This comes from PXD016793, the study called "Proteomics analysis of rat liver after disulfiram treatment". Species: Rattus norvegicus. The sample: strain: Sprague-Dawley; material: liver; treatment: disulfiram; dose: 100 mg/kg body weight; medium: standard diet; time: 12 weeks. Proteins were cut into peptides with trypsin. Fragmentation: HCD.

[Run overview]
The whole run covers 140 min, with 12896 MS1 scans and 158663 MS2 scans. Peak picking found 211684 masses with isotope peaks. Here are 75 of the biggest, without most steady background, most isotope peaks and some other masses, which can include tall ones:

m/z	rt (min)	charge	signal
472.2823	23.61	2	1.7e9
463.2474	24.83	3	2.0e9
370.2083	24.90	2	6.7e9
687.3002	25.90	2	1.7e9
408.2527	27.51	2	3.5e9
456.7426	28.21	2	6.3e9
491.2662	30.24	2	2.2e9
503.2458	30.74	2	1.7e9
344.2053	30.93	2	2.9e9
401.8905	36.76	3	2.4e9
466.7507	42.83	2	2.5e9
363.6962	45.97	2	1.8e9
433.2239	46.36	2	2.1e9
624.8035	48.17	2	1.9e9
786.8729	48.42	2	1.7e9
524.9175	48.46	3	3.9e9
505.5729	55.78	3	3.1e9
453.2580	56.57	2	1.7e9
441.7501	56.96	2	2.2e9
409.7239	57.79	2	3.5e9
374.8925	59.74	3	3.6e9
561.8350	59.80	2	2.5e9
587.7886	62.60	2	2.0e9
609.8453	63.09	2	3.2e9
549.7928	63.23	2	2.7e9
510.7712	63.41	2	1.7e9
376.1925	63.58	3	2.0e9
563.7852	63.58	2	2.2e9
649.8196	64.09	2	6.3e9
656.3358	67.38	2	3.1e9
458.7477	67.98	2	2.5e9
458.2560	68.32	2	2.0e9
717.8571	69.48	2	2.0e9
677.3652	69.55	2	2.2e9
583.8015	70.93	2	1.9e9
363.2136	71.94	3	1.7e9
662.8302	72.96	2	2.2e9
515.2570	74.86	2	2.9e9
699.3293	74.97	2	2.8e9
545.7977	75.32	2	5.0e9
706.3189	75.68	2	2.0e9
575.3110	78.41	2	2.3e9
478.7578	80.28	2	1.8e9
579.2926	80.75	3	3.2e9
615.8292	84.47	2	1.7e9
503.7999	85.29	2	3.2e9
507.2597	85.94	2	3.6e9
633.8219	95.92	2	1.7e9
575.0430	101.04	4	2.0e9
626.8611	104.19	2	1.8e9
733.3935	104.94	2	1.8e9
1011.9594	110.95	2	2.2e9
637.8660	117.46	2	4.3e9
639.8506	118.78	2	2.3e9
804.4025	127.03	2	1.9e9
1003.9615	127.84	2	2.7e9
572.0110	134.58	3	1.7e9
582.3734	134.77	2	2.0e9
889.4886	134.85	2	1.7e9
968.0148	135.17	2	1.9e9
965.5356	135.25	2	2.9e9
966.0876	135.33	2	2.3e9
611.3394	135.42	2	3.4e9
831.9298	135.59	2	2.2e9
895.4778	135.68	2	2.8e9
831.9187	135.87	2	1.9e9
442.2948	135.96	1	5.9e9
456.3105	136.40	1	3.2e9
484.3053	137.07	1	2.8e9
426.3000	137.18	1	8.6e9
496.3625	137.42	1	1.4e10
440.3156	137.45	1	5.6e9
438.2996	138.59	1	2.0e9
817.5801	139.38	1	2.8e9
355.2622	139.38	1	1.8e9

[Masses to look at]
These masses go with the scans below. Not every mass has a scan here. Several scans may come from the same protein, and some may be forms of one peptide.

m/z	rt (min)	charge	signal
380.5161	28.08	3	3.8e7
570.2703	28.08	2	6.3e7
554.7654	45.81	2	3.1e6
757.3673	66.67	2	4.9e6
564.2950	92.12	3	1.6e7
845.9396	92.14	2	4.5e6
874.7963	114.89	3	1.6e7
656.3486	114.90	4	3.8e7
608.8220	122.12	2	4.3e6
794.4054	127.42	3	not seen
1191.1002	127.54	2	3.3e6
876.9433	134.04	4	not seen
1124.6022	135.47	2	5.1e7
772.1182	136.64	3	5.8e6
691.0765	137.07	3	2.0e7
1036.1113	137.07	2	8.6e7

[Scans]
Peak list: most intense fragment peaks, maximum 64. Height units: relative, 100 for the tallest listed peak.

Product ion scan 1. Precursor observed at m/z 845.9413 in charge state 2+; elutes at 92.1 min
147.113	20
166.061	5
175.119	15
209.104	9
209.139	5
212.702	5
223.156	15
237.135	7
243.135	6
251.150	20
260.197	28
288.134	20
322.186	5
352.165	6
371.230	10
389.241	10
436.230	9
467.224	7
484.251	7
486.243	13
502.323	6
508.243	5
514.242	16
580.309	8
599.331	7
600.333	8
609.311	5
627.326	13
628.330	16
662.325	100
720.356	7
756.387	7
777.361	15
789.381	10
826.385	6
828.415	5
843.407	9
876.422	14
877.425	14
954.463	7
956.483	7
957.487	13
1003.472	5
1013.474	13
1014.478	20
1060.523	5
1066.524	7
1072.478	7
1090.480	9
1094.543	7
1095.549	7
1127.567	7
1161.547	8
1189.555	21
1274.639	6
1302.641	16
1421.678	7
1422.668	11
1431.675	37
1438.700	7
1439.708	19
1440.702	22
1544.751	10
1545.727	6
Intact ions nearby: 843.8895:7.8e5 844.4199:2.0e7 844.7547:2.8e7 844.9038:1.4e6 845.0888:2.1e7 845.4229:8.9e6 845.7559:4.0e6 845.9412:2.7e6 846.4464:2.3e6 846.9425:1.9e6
Marked peaks: 147.11 -> y1 | 260.20 -> y2 | 371.23 -> y3-H2O | 389.24 -> y3 | 502.32 -> y4 | 580.31 -> y10-H2O²⁺ | 756.39 -> b6 | 826.39 -> b7-NH3 | 1072.48 -> b9-H2O | 1090.48 -> b9 | 1161.55 -> a10 | 1189.56 -> b10 | 1274.64 -> a11 | 1302.64 -> b11 | 1421.68 -> y12 | 1431.68 -> b12 | 1544.75 -> b13
Potential peptides:
  IRDEELSC[Carbamidomethyl]SVLELK (firm, 99%)
From: Serine protease inhibitor A3K (Serpina3k, P05545)

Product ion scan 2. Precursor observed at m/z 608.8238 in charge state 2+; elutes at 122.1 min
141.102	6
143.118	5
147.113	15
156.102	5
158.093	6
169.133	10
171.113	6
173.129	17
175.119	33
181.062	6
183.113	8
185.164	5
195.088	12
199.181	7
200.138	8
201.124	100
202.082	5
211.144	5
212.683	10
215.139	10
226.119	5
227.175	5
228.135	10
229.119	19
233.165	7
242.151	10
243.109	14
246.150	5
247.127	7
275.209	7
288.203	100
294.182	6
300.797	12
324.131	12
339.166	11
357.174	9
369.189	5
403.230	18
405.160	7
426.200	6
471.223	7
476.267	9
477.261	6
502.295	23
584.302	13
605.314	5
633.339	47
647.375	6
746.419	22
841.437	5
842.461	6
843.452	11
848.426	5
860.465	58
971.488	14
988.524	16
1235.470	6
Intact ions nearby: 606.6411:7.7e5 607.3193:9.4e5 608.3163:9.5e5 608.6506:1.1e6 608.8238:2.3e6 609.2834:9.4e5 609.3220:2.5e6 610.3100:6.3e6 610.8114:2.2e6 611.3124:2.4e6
Marked peaks: 158.09 -> y1-NH3 | 175.12 -> y1 | 200.14 -> internal NL-CO | 201.12 -> a2 | 228.14 -> internal NL | 229.12 -> b2 | 242.15 -> internal LQ | 243.11 -> internal QN | 288.20 -> y2 | 339.17 -> b3-H2O | 357.17 -> b3 | 403.23 -> y3 | 471.22 -> b4 | 502.30 -> y4 | 584.30 -> b5 | 633.34 -> y5 | 746.42 -> y6 | 842.46 -> y7-H2O | 860.47 -> y7 | 971.49 -> y8-NH3 | 988.52 -> y8
Potential peptides:
  DLQNLMVDLR (firm, 99%)
From: Mitochondrial potassium channel (Ccdc51, Q5PPN7)

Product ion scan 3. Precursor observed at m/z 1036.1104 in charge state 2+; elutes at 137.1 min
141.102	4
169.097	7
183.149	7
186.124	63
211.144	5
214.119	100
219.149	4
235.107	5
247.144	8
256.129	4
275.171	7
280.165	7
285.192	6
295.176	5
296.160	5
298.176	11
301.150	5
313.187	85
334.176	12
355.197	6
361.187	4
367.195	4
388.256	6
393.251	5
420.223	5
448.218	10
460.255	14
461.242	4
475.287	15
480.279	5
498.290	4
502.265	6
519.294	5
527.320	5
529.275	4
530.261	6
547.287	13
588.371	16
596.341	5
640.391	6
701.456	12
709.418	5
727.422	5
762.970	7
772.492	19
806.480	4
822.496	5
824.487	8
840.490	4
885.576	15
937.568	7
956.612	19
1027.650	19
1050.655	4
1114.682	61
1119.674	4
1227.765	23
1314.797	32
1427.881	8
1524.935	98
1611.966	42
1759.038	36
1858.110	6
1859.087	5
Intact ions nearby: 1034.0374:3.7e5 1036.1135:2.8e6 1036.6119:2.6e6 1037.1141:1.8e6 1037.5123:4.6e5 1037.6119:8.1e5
Marked peaks: 183.15 -> internal PL-CO | 186.12 -> a2 | 211.14 -> internal PL | 214.12 -> b2 | 219.15 -> internal VF-CO | 235.11 -> internal FS | 247.14 -> internal VF | 275.17 -> y3 | 280.17 -> internal SPL-H2O | 285.19 -> a3 | 295.18 -> b3-H2O | 296.16 -> b3-NH3 | 298.18 -> internal SPL | 313.19 -> b3 | 334.18 -> internal VFS | 388.26 -> y4 | 460.26 -> b4 | 475.29 -> y5 | 498.29 -> internal PLSIS | 519.29 -> a5 | 529.28 -> b5-H2O | 530.26 -> b5-NH3 | 547.29 -> b5 | 588.37 -> y6 | 701.46 -> y7 | 762.97 -> y16²⁺ | 772.49 -> y8 | 806.48 -> y17²⁺ | 885.58 -> y9 | 956.61 -> y10 | 1027.65 -> y11 | 1114.68 -> y12 | 1227.77 -> y13 | 1314.80 -> y14 | 1427.88 -> y15 | 1524.94 -> y16 | 1611.97 -> y17 | 1759.04 -> y18 | 1858.11 -> y19
Potential peptides:
  NVVFSPLSISAALAILSLGAK (firm, 99%)
From: Serine protease inhibitor A3K (Serpina3k, P05545)

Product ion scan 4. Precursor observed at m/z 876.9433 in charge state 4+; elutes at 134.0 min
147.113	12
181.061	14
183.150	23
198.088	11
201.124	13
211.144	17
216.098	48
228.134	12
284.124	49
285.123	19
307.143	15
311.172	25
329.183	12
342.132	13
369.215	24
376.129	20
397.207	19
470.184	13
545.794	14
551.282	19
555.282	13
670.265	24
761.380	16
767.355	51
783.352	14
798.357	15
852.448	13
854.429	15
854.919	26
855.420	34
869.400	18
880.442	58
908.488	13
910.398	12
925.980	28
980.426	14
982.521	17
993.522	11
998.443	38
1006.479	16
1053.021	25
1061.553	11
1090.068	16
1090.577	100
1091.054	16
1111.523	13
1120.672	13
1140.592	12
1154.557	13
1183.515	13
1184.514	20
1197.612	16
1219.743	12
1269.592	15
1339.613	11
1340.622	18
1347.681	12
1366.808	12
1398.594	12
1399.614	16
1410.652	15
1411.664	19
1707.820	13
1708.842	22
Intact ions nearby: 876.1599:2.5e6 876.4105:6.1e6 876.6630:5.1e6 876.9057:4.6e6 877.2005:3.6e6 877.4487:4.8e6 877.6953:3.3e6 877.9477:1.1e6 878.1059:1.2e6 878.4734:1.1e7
Marked peaks: 147.11 -> y1 | 183.15 -> internal PI-CO | 198.09 -> internal SQ-H2O | 201.12 -> b2 | 211.14 -> internal PI | 216.10 -> internal SQ | 228.13 -> internal IN | 311.17 -> b3-H2O | 329.18 -> b3 | 342.13 -> internal PED | 545.79 -> y9²⁺ | 551.28 -> y4 | 555.28 -> b5 | 670.27 -> internal PEDQAE | 767.36 -> y6 | 798.36 -> b7 | 852.45 -> y14²⁺ | 869.40 -> b8 | 880.44 -> y7 | 925.98 -> y15²⁺ | 980.43 -> b9-H2O | 982.52 -> y16²⁺ | 993.52 -> y8 | 998.44 -> b9 | 1061.55 -> y18²⁺ | 1090.07 -> y19²⁺ | 1090.58 -> y9 | 1111.52 -> b10 | 1140.59 -> y20²⁺ | 1197.61 -> y21²⁺ | 1347.68 -> y11
Potential peptides:
  LSQPEDQAEINTGSALFIDKEQPILSEFQEK (firm, 99%)
From: Serine protease inhibitor A3K (Serpina3k, P05545)

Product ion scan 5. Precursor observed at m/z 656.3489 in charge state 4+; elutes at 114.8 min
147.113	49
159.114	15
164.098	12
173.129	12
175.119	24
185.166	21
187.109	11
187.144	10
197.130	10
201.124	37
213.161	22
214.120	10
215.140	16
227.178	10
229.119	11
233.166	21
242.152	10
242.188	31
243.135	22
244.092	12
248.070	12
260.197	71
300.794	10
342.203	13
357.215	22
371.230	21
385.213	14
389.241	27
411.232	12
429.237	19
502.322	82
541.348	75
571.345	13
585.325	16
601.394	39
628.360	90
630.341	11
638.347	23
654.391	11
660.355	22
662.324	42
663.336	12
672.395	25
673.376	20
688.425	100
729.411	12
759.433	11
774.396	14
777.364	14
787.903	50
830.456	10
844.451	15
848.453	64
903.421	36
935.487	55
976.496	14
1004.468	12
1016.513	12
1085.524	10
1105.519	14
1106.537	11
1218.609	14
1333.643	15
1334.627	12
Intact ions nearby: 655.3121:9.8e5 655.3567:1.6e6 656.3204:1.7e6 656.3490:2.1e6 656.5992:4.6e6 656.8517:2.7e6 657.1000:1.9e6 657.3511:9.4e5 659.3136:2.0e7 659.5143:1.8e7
Relative to scan 1, this peptide measures about 931.50 Da heavier. Recurring here: scan 1's y1, y2, y3 and y4.
Marked peaks: 147.11 -> y1 | 159.11 -> internal SV-CO | 173.13 -> internal LS-CO | 185.17 -> internal VL-CO | 187.11 -> internal SV | 187.14 -> internal LT-CO | 197.13 -> internal LT-H2O | 201.12 -> internal LS | 213.16 -> internal VL | 215.14 -> internal LT | 229.12 -> internal DL | 242.19 -> b2 | 243.14 -> internal EL | 248.07 -> internal SC[Carbamidomethyl] | 260.20 -> y2 | 342.20 -> internal VLE | 357.22 -> b3 | 371.23 -> y3-H2O | 389.24 -> y3 | 429.24 -> internal SVLE | 502.32 -> y4 | 571.35 -> b5 | 601.39 -> y5 | 654.39 -> b6-H2O | 672.40 -> b6 | 688.43 -> y6 | 787.90 -> b13²⁺ | 830.46 -> y7-H2O | 844.45 -> b14²⁺ | 848.45 -> y7 | 935.49 -> y8
Potential peptides:
  IKDLTTPYIRDEELSC[Carbamidomethyl]SVLELK (firm, 99%)
From: Serine protease inhibitor A3K (Serpina3k, P05545)

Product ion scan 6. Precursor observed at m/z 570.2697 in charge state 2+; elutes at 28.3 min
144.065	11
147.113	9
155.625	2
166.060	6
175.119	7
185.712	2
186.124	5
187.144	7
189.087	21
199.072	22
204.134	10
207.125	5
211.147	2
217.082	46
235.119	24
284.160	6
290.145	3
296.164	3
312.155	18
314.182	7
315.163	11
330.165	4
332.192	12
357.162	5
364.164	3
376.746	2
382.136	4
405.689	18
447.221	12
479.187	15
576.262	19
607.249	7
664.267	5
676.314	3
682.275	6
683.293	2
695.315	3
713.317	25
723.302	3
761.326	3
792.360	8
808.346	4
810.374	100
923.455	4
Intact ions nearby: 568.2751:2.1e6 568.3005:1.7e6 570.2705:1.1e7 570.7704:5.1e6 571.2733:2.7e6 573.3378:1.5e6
Marked peaks: 147.11 -> y1 | 186.12 -> y2-H2O | 189.09 -> a2 | 199.07 -> b2-H2O | 204.13 -> y2 | 207.13 -> internal PH-CO | 217.08 -> b2 | 235.12 -> internal PH | 312.16 -> b3-H2O | 314.18 -> y3-H2O | 315.16 -> y3-NH3 | 330.17 -> b3 | 332.19 -> y3 | 357.16 -> y6²⁺ | 364.16 -> internal PHE | 382.14 -> internal HED | 405.69 -> y7²⁺ | 447.22 -> y4 | 479.19 -> internal PHED | 576.26 -> y5 | 607.25 -> internal PHEDQ | 664.27 -> internal PHEDQG | 695.32 -> y6-H2O | 713.32 -> y6 | 792.36 -> y7-H2O | 808.35 -> b7 | 810.37 -> y7 | 923.46 -> y8
Potential peptides:
  DTLPHEDQGK (firm, 99%)
From: Serine protease inhibitor A3K (Serpina3k, P05545)

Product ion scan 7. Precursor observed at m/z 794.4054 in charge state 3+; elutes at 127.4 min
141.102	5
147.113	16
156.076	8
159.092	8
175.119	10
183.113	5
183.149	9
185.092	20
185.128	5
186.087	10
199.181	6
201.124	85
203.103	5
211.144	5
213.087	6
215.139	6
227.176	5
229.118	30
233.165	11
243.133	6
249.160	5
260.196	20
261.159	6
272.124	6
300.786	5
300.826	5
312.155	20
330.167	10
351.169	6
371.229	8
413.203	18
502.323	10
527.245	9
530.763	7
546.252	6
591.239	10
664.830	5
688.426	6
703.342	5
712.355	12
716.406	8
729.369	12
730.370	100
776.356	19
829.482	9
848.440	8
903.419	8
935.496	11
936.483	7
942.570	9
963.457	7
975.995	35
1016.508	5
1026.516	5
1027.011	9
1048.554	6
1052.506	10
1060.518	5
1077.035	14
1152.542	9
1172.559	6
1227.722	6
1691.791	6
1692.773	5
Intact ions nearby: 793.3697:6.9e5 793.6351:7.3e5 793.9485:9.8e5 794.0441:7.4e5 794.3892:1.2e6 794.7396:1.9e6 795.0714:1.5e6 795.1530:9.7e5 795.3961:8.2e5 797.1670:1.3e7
Relative to scan 5, the neutral mass is about 241.17 Da lighter. Shared peaks include scan 5's y1, y2, y4, y6, y7 and y8. Shifted by that mass: that scan's b5 to 330.17 (b3 here).
Marked peaks: 147.11 -> y1 | 185.09 -> internal TT-H2O | 201.12 -> a2 | 203.10 -> internal TT | 215.14 -> internal LT | 229.12 -> b2 | 243.13 -> internal EL | 260.20 -> y2 | 312.16 -> b3-H2O | 330.17 -> b3 | 371.23 -> y3-H2O | 413.20 -> b4-H2O | 502.32 -> y4 | 688.43 -> y6 | 848.44 -> y7 | 935.50 -> y8 | 976.00 -> y16²⁺ | 1026.52 -> y17²⁺ | 1027.01 -> y17²⁺ M+1 | 1048.55 -> y9 | 1052.51 -> b18-H2O²⁺ | 1077.04 -> y18²⁺
Potential peptides:
  DLTTPYIRDEELSC[Carbamidomethyl]SVLELK (firm, 99%)
From: Serine protease inhibitor A3K (Serpina3k, P05545)

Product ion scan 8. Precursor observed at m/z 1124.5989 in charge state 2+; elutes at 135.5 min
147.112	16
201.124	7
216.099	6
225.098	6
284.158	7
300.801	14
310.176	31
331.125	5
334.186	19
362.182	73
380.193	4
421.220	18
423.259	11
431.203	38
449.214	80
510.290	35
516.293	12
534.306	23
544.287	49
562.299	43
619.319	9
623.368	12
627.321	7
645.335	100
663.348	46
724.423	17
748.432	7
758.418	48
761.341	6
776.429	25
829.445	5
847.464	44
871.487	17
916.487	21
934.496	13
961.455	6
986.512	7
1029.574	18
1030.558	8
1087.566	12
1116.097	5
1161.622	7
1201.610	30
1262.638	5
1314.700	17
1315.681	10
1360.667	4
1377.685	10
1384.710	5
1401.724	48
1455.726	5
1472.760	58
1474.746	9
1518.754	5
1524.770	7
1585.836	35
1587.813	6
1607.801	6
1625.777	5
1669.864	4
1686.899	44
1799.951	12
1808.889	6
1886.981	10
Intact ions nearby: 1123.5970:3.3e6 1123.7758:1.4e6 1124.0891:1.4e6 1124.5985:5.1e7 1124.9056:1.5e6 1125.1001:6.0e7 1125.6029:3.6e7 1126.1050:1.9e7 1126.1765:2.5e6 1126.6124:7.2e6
Marked peaks: 147.11 -> y1 | 201.12 -> internal SL | 216.10 -> internal NT | 225.10 -> internal HS | 310.18 -> y2 | 331.13 -> internal NTD | 334.19 -> a3 | 362.18 -> b3 | 421.22 -> a4 | 423.26 -> y3 | 431.20 -> b4-H2O | 449.21 -> b4 | 510.29 -> y4 | 534.31 -> a5 | 544.29 -> b5-H2O | 562.30 -> b5 | 623.37 -> y5 | 645.34 -> b6-H2O | 663.35 -> b6 | 724.42 -> y6 | 748.43 -> a7 | 758.42 -> b7-H2O | 776.43 -> b7 | 829.45 -> b8-H2O | 847.46 -> b8 | 871.49 -> y7 | 916.49 -> b9-H2O | 934.50 -> b9 | 986.51 -> y8 | 1029.57 -> b10-H2O | 1030.56 -> b10-NH3 | 1087.57 -> y9 | 1116.10 -> p-NH3²⁺ | 1161.62 -> b11 | 1201.61 -> y10 | 1314.70 -> y11 | 1360.67 -> b13-NH3 | 1377.69 -> b13 | 1384.71 -> y12-NH3 | 1401.72 -> y12 | 1455.73 -> y13-NH3 | 1472.76 -> y13 | 1524.77 -> b14 | 1585.84 -> y14 | 1607.80 -> b15-H2O | 1669.86 -> y15-NH3 | 1686.90 -> y15 | 1799.95 -> y16 | 1808.89 -> b17-NH3 | 1886.98 -> y17
Potential peptides:
  [Gln->pyro-Glu]-QLHSLTLASINTDFTLSLYK (firm, 99%)
From: Serine protease inhibitor A3K (Serpina3k, P05545)

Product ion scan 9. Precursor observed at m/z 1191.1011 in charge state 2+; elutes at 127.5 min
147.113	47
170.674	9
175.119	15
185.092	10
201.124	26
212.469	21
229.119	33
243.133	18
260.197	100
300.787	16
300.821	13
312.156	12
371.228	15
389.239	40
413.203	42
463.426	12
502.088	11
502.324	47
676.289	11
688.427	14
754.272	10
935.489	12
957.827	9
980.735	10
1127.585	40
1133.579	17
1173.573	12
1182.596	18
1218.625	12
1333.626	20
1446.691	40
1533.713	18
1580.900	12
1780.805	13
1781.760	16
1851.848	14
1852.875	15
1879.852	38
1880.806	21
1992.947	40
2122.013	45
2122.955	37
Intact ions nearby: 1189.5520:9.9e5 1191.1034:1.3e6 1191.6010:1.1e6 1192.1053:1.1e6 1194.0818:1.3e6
Same neutral mass as scan 7, in a different charge state and at about the same time. Recurring here: that scan's b2, y1, y2, y4, y6 and y8.
Marked peaks: 147.11 -> y1 | 201.12 -> a2 | 229.12 -> b2 | 243.13 -> internal EL | 260.20 -> y2 | 312.16 -> b3-H2O | 371.23 -> y3-H2O | 389.24 -> y3 | 413.20 -> b4-H2O | 502.32 -> y4 | 688.43 -> y6 | 935.49 -> y8 | 1133.58 -> y19²⁺ | 1182.60 -> p-NH3²⁺ | 1333.63 -> b11 | 1446.69 -> b12 | 1533.71 -> b13 | 1780.81 -> b15 | 1879.85 -> b16 | 1992.95 -> b17 | 2122.01 -> b18
Potential peptides:
  DLTTPYIRDEELSC[Carbamidomethyl]SVLELK (firm, 99%)
From: Serine protease inhibitor A3K (Serpina3k, P05545)

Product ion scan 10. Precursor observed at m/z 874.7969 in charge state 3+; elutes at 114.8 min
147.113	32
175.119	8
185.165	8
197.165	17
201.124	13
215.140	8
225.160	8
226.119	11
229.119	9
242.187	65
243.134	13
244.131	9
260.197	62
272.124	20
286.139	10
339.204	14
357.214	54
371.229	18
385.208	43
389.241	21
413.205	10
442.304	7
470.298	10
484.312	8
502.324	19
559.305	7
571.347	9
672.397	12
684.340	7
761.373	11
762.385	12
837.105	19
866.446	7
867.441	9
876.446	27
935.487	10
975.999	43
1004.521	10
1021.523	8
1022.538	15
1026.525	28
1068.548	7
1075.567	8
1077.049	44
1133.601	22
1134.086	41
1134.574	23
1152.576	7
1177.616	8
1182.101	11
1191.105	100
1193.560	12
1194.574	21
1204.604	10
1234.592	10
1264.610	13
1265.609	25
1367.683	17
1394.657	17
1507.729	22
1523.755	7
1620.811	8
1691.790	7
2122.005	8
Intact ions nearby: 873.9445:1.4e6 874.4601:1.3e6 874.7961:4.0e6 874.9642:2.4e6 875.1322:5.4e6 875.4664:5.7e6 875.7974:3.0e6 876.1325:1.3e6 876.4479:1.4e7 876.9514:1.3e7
Same neutral mass as scan 5, at another charge and at about the same time. Recurring here: that scan's b3, b5, b6, y1, y2, y3, y4 and y8.
Marked peaks: 147.11 -> y1 | 201.12 -> internal LS | 215.14 -> internal LT | 225.16 -> b2-NH3 | 229.12 -> internal DL | 242.19 -> b2 | 243.13 -> internal EL | 244.13 -> internal KD | 260.20 -> y2 | 339.20 -> b3-H2O | 357.21 -> b3 | 371.23 -> y3-H2O | 389.24 -> y3 | 442.30 -> a4 | 470.30 -> b4 | 484.31 -> y4-H2O | 502.32 -> y4 | 571.35 -> b5 | 672.40 -> b6 | 837.11 -> y21³⁺ | 935.49 -> y8 | 976.00 -> y16²⁺ | 1026.53 -> y17²⁺ | 1068.55 -> y18-NH3²⁺ | 1077.05 -> y18²⁺ | 1133.60 -> y19²⁺ | 1177.62 -> y10 | 1182.10 -> b20²⁺ | 1191.11 -> y20²⁺
Potential peptides:
  IKDLTTPYIRDEELSC[Carbamidomethyl]SVLELK (firm, 99%)
From: Serine protease inhibitor A3K (Serpina3k, P05545)

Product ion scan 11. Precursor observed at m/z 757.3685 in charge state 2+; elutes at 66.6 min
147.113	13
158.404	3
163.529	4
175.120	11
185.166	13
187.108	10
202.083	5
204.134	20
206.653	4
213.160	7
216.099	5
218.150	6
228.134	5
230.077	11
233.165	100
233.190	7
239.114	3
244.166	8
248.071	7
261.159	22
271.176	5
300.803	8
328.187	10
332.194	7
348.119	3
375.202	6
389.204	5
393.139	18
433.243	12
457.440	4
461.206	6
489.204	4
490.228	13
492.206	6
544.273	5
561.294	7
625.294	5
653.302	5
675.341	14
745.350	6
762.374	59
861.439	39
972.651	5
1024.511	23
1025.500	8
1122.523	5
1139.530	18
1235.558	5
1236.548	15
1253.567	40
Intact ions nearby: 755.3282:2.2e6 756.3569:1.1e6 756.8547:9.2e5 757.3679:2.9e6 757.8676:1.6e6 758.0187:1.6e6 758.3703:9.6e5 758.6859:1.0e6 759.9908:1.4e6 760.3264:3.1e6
Marked peaks: 147.11 -> y1 | 187.11 -> y2-NH3 | 202.08 -> internal SN | 204.13 -> y2 | 228.13 -> internal IN | 230.08 -> internal ND | 233.17 -> a2 | 261.16 -> b2 | 332.19 -> y3 | 375.20 -> b3 | 393.14 -> internal NDY | 433.24 -> y4 | 490.23 -> b4 | 492.21 -> internal NDYV | 544.27 -> y5-NH3 | 561.29 -> y5 | 625.29 -> a5 | 653.30 -> b5 | 675.34 -> y6 | 745.35 -> y7-NH3 | 762.37 -> y7 | 861.44 -> y8 | 1024.51 -> y9 | 1122.52 -> y10-NH3 | 1139.53 -> y10 | 1235.56 -> y11-H2O | 1236.55 -> y11-NH3 | 1253.57 -> y11
Potential peptides:
  FINDYVSNQTQGK (firm, 99%)
From: Serine protease inhibitor A3K (Serpina3k, P05545)

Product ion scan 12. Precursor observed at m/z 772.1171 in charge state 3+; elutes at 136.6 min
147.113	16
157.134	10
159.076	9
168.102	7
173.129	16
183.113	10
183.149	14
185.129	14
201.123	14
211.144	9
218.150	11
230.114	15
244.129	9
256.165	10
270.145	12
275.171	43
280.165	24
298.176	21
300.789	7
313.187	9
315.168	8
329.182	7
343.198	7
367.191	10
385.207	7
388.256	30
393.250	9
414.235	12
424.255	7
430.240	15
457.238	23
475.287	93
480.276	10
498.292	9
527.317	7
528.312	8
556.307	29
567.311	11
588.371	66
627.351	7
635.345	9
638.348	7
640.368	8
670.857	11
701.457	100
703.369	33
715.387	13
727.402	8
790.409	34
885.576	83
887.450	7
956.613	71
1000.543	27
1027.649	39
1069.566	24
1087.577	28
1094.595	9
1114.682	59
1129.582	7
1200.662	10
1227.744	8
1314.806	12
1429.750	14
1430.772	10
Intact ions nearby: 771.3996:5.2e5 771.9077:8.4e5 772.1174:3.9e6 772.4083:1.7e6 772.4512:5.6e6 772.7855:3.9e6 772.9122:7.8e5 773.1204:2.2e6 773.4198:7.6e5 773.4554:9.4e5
Compared with scan 3, the neutral mass is about 243.12 Da heavier. Shared peaks include that scan's y5, y6, y7, y9, y10, y11, y12 and y14. Moved by the same mass: that scan's b2 to 457.24 (b4 here), b3 to 556.31 (b5 here), b5 to 790.41 (b7 here).
Marked peaks: 147.11 -> y1 | 157.13 -> internal AL-CO | 159.08 -> internal SA | 183.15 -> internal PL-CO | 185.13 -> internal AL | 201.12 -> y2-NH3 | 211.14 -> internal PL | 218.15 -> y2 | 230.11 -> internal SAA | 244.13 -> b2 | 256.17 -> internal AAL | 270.15 -> b5-NH3²⁺ | 275.17 -> y3 | 280.17 -> internal SPL-H2O | 298.18 -> internal SPL | 313.19 -> internal NVV | 329.18 -> internal SLGA | 343.20 -> internal ISAA | 385.21 -> internal SPLS | 388.26 -> y4 | 457.24 -> b4 | 475.29 -> y5 | 498.29 -> internal PLSIS | 528.31 -> a5 | 556.31 -> b5 | 588.37 -> y6 | 635.35 -> b12-H2O²⁺ | 670.86 -> b13-H2O²⁺ | 701.46 -> y7 | 715.39 -> b14²⁺ | 790.41 -> b7 | 885.58 -> y9 | 956.61 -> y10 | 1000.54 -> b9 | 1027.65 -> y11 | 1069.57 -> b10-H2O | 1087.58 -> b10 | 1114.68 -> y12 | 1200.66 -> b11 | 1314.81 -> y14
Potential peptides:
  DKNVVFSPLSISAALAILSLGAK (firm, 99%)
From: Serine protease inhibitor A3K (Serpina3k, P05545)

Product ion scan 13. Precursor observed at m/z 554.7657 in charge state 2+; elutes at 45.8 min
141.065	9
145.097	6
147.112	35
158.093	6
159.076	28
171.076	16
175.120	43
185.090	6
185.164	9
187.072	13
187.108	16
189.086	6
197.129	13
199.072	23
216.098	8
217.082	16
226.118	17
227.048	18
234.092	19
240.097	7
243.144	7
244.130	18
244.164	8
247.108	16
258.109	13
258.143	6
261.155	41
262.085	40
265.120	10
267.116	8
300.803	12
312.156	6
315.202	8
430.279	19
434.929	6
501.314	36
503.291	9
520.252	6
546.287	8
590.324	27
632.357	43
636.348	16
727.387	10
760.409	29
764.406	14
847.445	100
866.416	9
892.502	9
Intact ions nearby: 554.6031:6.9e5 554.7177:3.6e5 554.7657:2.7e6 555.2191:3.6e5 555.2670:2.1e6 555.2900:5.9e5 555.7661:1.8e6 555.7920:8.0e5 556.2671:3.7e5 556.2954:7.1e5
Marked peaks: 158.09 -> y1-NH3 | 175.12 -> y1 | 234.09 -> a2 | 262.09 -> b2 | 430.28 -> y4 | 501.31 -> y5 | 632.36 -> y6 | 760.41 -> y7 | 847.45 -> y8
Potential peptides:
  TC[Carbamidomethyl]SQMAGVVR (firm, 99%)
From: Mitochondrial potassium channel (Ccdc51, Q5PPN7)

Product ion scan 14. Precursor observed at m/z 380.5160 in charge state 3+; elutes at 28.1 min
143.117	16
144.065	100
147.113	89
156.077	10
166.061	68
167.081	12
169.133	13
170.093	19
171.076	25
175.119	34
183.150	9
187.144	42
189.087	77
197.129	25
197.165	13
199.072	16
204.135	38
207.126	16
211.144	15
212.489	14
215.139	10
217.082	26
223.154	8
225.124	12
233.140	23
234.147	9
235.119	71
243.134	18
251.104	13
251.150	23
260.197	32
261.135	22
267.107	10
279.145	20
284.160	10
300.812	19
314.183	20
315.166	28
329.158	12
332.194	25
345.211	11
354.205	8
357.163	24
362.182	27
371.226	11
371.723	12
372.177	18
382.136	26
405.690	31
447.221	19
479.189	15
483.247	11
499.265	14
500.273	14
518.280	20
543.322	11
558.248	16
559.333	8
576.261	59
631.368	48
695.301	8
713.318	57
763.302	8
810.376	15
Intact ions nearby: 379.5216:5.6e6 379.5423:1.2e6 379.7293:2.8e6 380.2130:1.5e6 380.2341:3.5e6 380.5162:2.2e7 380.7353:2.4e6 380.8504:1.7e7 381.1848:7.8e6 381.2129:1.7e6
Same neutral mass as scan 6, at another charge and at about the same time. Recurring here: scan 6's y2, y3, y4, y5, y6, y6²⁺, y7 and y7²⁺.
Marked peaks: 147.11 -> y1 | 189.09 -> a2 | 199.07 -> b2-H2O | 204.14 -> y2 | 217.08 -> b2 | 314.18 -> y3-H2O | 315.17 -> y3-NH3 | 332.19 -> y3 | 357.16 -> y6²⁺ | 382.14 -> internal HED | 405.69 -> y7²⁺ | 447.22 -> y4 | 479.19 -> internal PHED | 558.25 -> y5-H2O | 576.26 -> y5 | 713.32 -> y6 | 810.38 -> y7
Potential peptides:
  DTLPHEDQGK (firm, 99%)
From: Serine protease inhibitor A3K (Serpina3k, P05545)

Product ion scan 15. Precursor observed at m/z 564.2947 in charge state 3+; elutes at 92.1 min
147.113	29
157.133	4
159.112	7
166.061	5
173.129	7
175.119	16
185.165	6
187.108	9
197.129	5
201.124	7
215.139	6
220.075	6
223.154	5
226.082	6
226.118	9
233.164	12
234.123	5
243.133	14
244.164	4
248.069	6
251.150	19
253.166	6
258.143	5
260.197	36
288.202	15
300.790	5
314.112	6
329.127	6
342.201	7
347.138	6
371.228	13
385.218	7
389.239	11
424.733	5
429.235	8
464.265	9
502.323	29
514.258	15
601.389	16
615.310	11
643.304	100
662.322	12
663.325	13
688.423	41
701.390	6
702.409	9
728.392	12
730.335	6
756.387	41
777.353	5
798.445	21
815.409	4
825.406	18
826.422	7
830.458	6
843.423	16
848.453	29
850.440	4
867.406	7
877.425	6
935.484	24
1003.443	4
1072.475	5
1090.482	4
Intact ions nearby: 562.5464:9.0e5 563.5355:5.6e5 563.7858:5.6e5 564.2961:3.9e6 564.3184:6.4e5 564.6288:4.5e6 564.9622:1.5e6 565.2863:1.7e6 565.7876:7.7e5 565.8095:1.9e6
Same neutral mass as scan 1, in a different charge state and at about the same time. The peaks in common include that scan's b6, b9, y1, y2, y3 and y4.
Marked peaks: 147.11 -> y1 | 159.11 -> internal SV-CO | 173.13 -> internal LS-CO | 187.11 -> internal SV | 201.12 -> internal LS | 215.14 -> internal EL-CO | 220.08 -> internal SC[Carbamidomethyl]-CO | 243.13 -> internal EL | 248.07 -> internal SC[Carbamidomethyl] | 253.17 -> b2-NH3 | 260.20 -> y2 | 329.13 -> internal C[Carbamidomethyl]SV-H2O | 342.20 -> internal VLE | 347.14 -> internal C[Carbamidomethyl]SV | 371.23 -> y3-H2O | 385.22 -> b3 | 389.24 -> y3 | 424.73 -> y7²⁺ | 429.24 -> internal SVLE | 502.32 -> y4 | 514.26 -> b4 | 601.39 -> y5 | 615.31 -> a5 | 643.30 -> b5 | 688.42 -> y6 | 728.39 -> a6 | 756.39 -> b6 | 825.41 -> b7-H2O | 843.42 -> b7 | 848.45 -> y7 | 935.48 -> y8 | 1003.44 -> b8 | 1072.48 -> b9-H2O | 1090.48 -> b9
Potential peptides:
  IRDEELSC[Carbamidomethyl]SVLELK (firm, 99%)
From: Serine protease inhibitor A3K (Serpina3k, P05545)

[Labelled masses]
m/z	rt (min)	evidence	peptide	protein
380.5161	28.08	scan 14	DTLPHEDQGK	Serpina3k
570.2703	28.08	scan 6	DTLPHEDQGK	Serpina3k
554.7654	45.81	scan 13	TC[Carbamidomethyl]SQMAGVVR	Ccdc51
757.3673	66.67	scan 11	FINDYVSNQTQGK	Serpina3k
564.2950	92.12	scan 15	IRDEELSC[Carbamidomethyl]SVLELK	Serpina3k
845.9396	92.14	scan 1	IRDEELSC[Carbamidomethyl]SVLELK	Serpina3k
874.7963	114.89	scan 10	IKDLTTPYIRDEELSC[Carbamidomethyl]SVLELK	Serpina3k
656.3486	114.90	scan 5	IKDLTTPYIRDEELSC[Carbamidomethyl]SVLELK	Serpina3k
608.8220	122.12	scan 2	DLQNLMVDLR	Ccdc51
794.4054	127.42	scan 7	DLTTPYIRDEELSC[Carbamidomethyl]SVLELK	Serpina3k
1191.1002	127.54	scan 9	DLTTPYIRDEELSC[Carbamidomethyl]SVLELK	Serpina3k
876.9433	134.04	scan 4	LSQPEDQAEINTGSALFIDKEQPILSEFQEK	Serpina3k
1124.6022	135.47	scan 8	[Gln->pyro-Glu]-QLHSLTLASINTDFTLSLYK	Serpina3k
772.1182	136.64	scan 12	DKNVVFSPLSISAALAILSLGAK	Serpina3k
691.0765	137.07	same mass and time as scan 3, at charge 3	NVVFSPLSISAALAILSLGAK	Serpina3k
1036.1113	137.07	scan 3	NVVFSPLSISAALAILSLGAK	Serpina3k

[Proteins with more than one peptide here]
- Scans 1, 3, 4, 5, 6, 7, 8, 9, 10, 11, 12, 14 and 15: 9 peptides of Serine protease inhibitor A3K (Serpina3k, P05545). These scans cover residues 27-36, 39-58, 66-88, 122-152, 175-187 and 242-263 of its 416 residues.
- Scans 2 and 13: 2 peptides of Mitochondrial potassium channel (Ccdc51, Q5PPN7). These scans cover residues 261-270 and 329-338 of its 410 residues.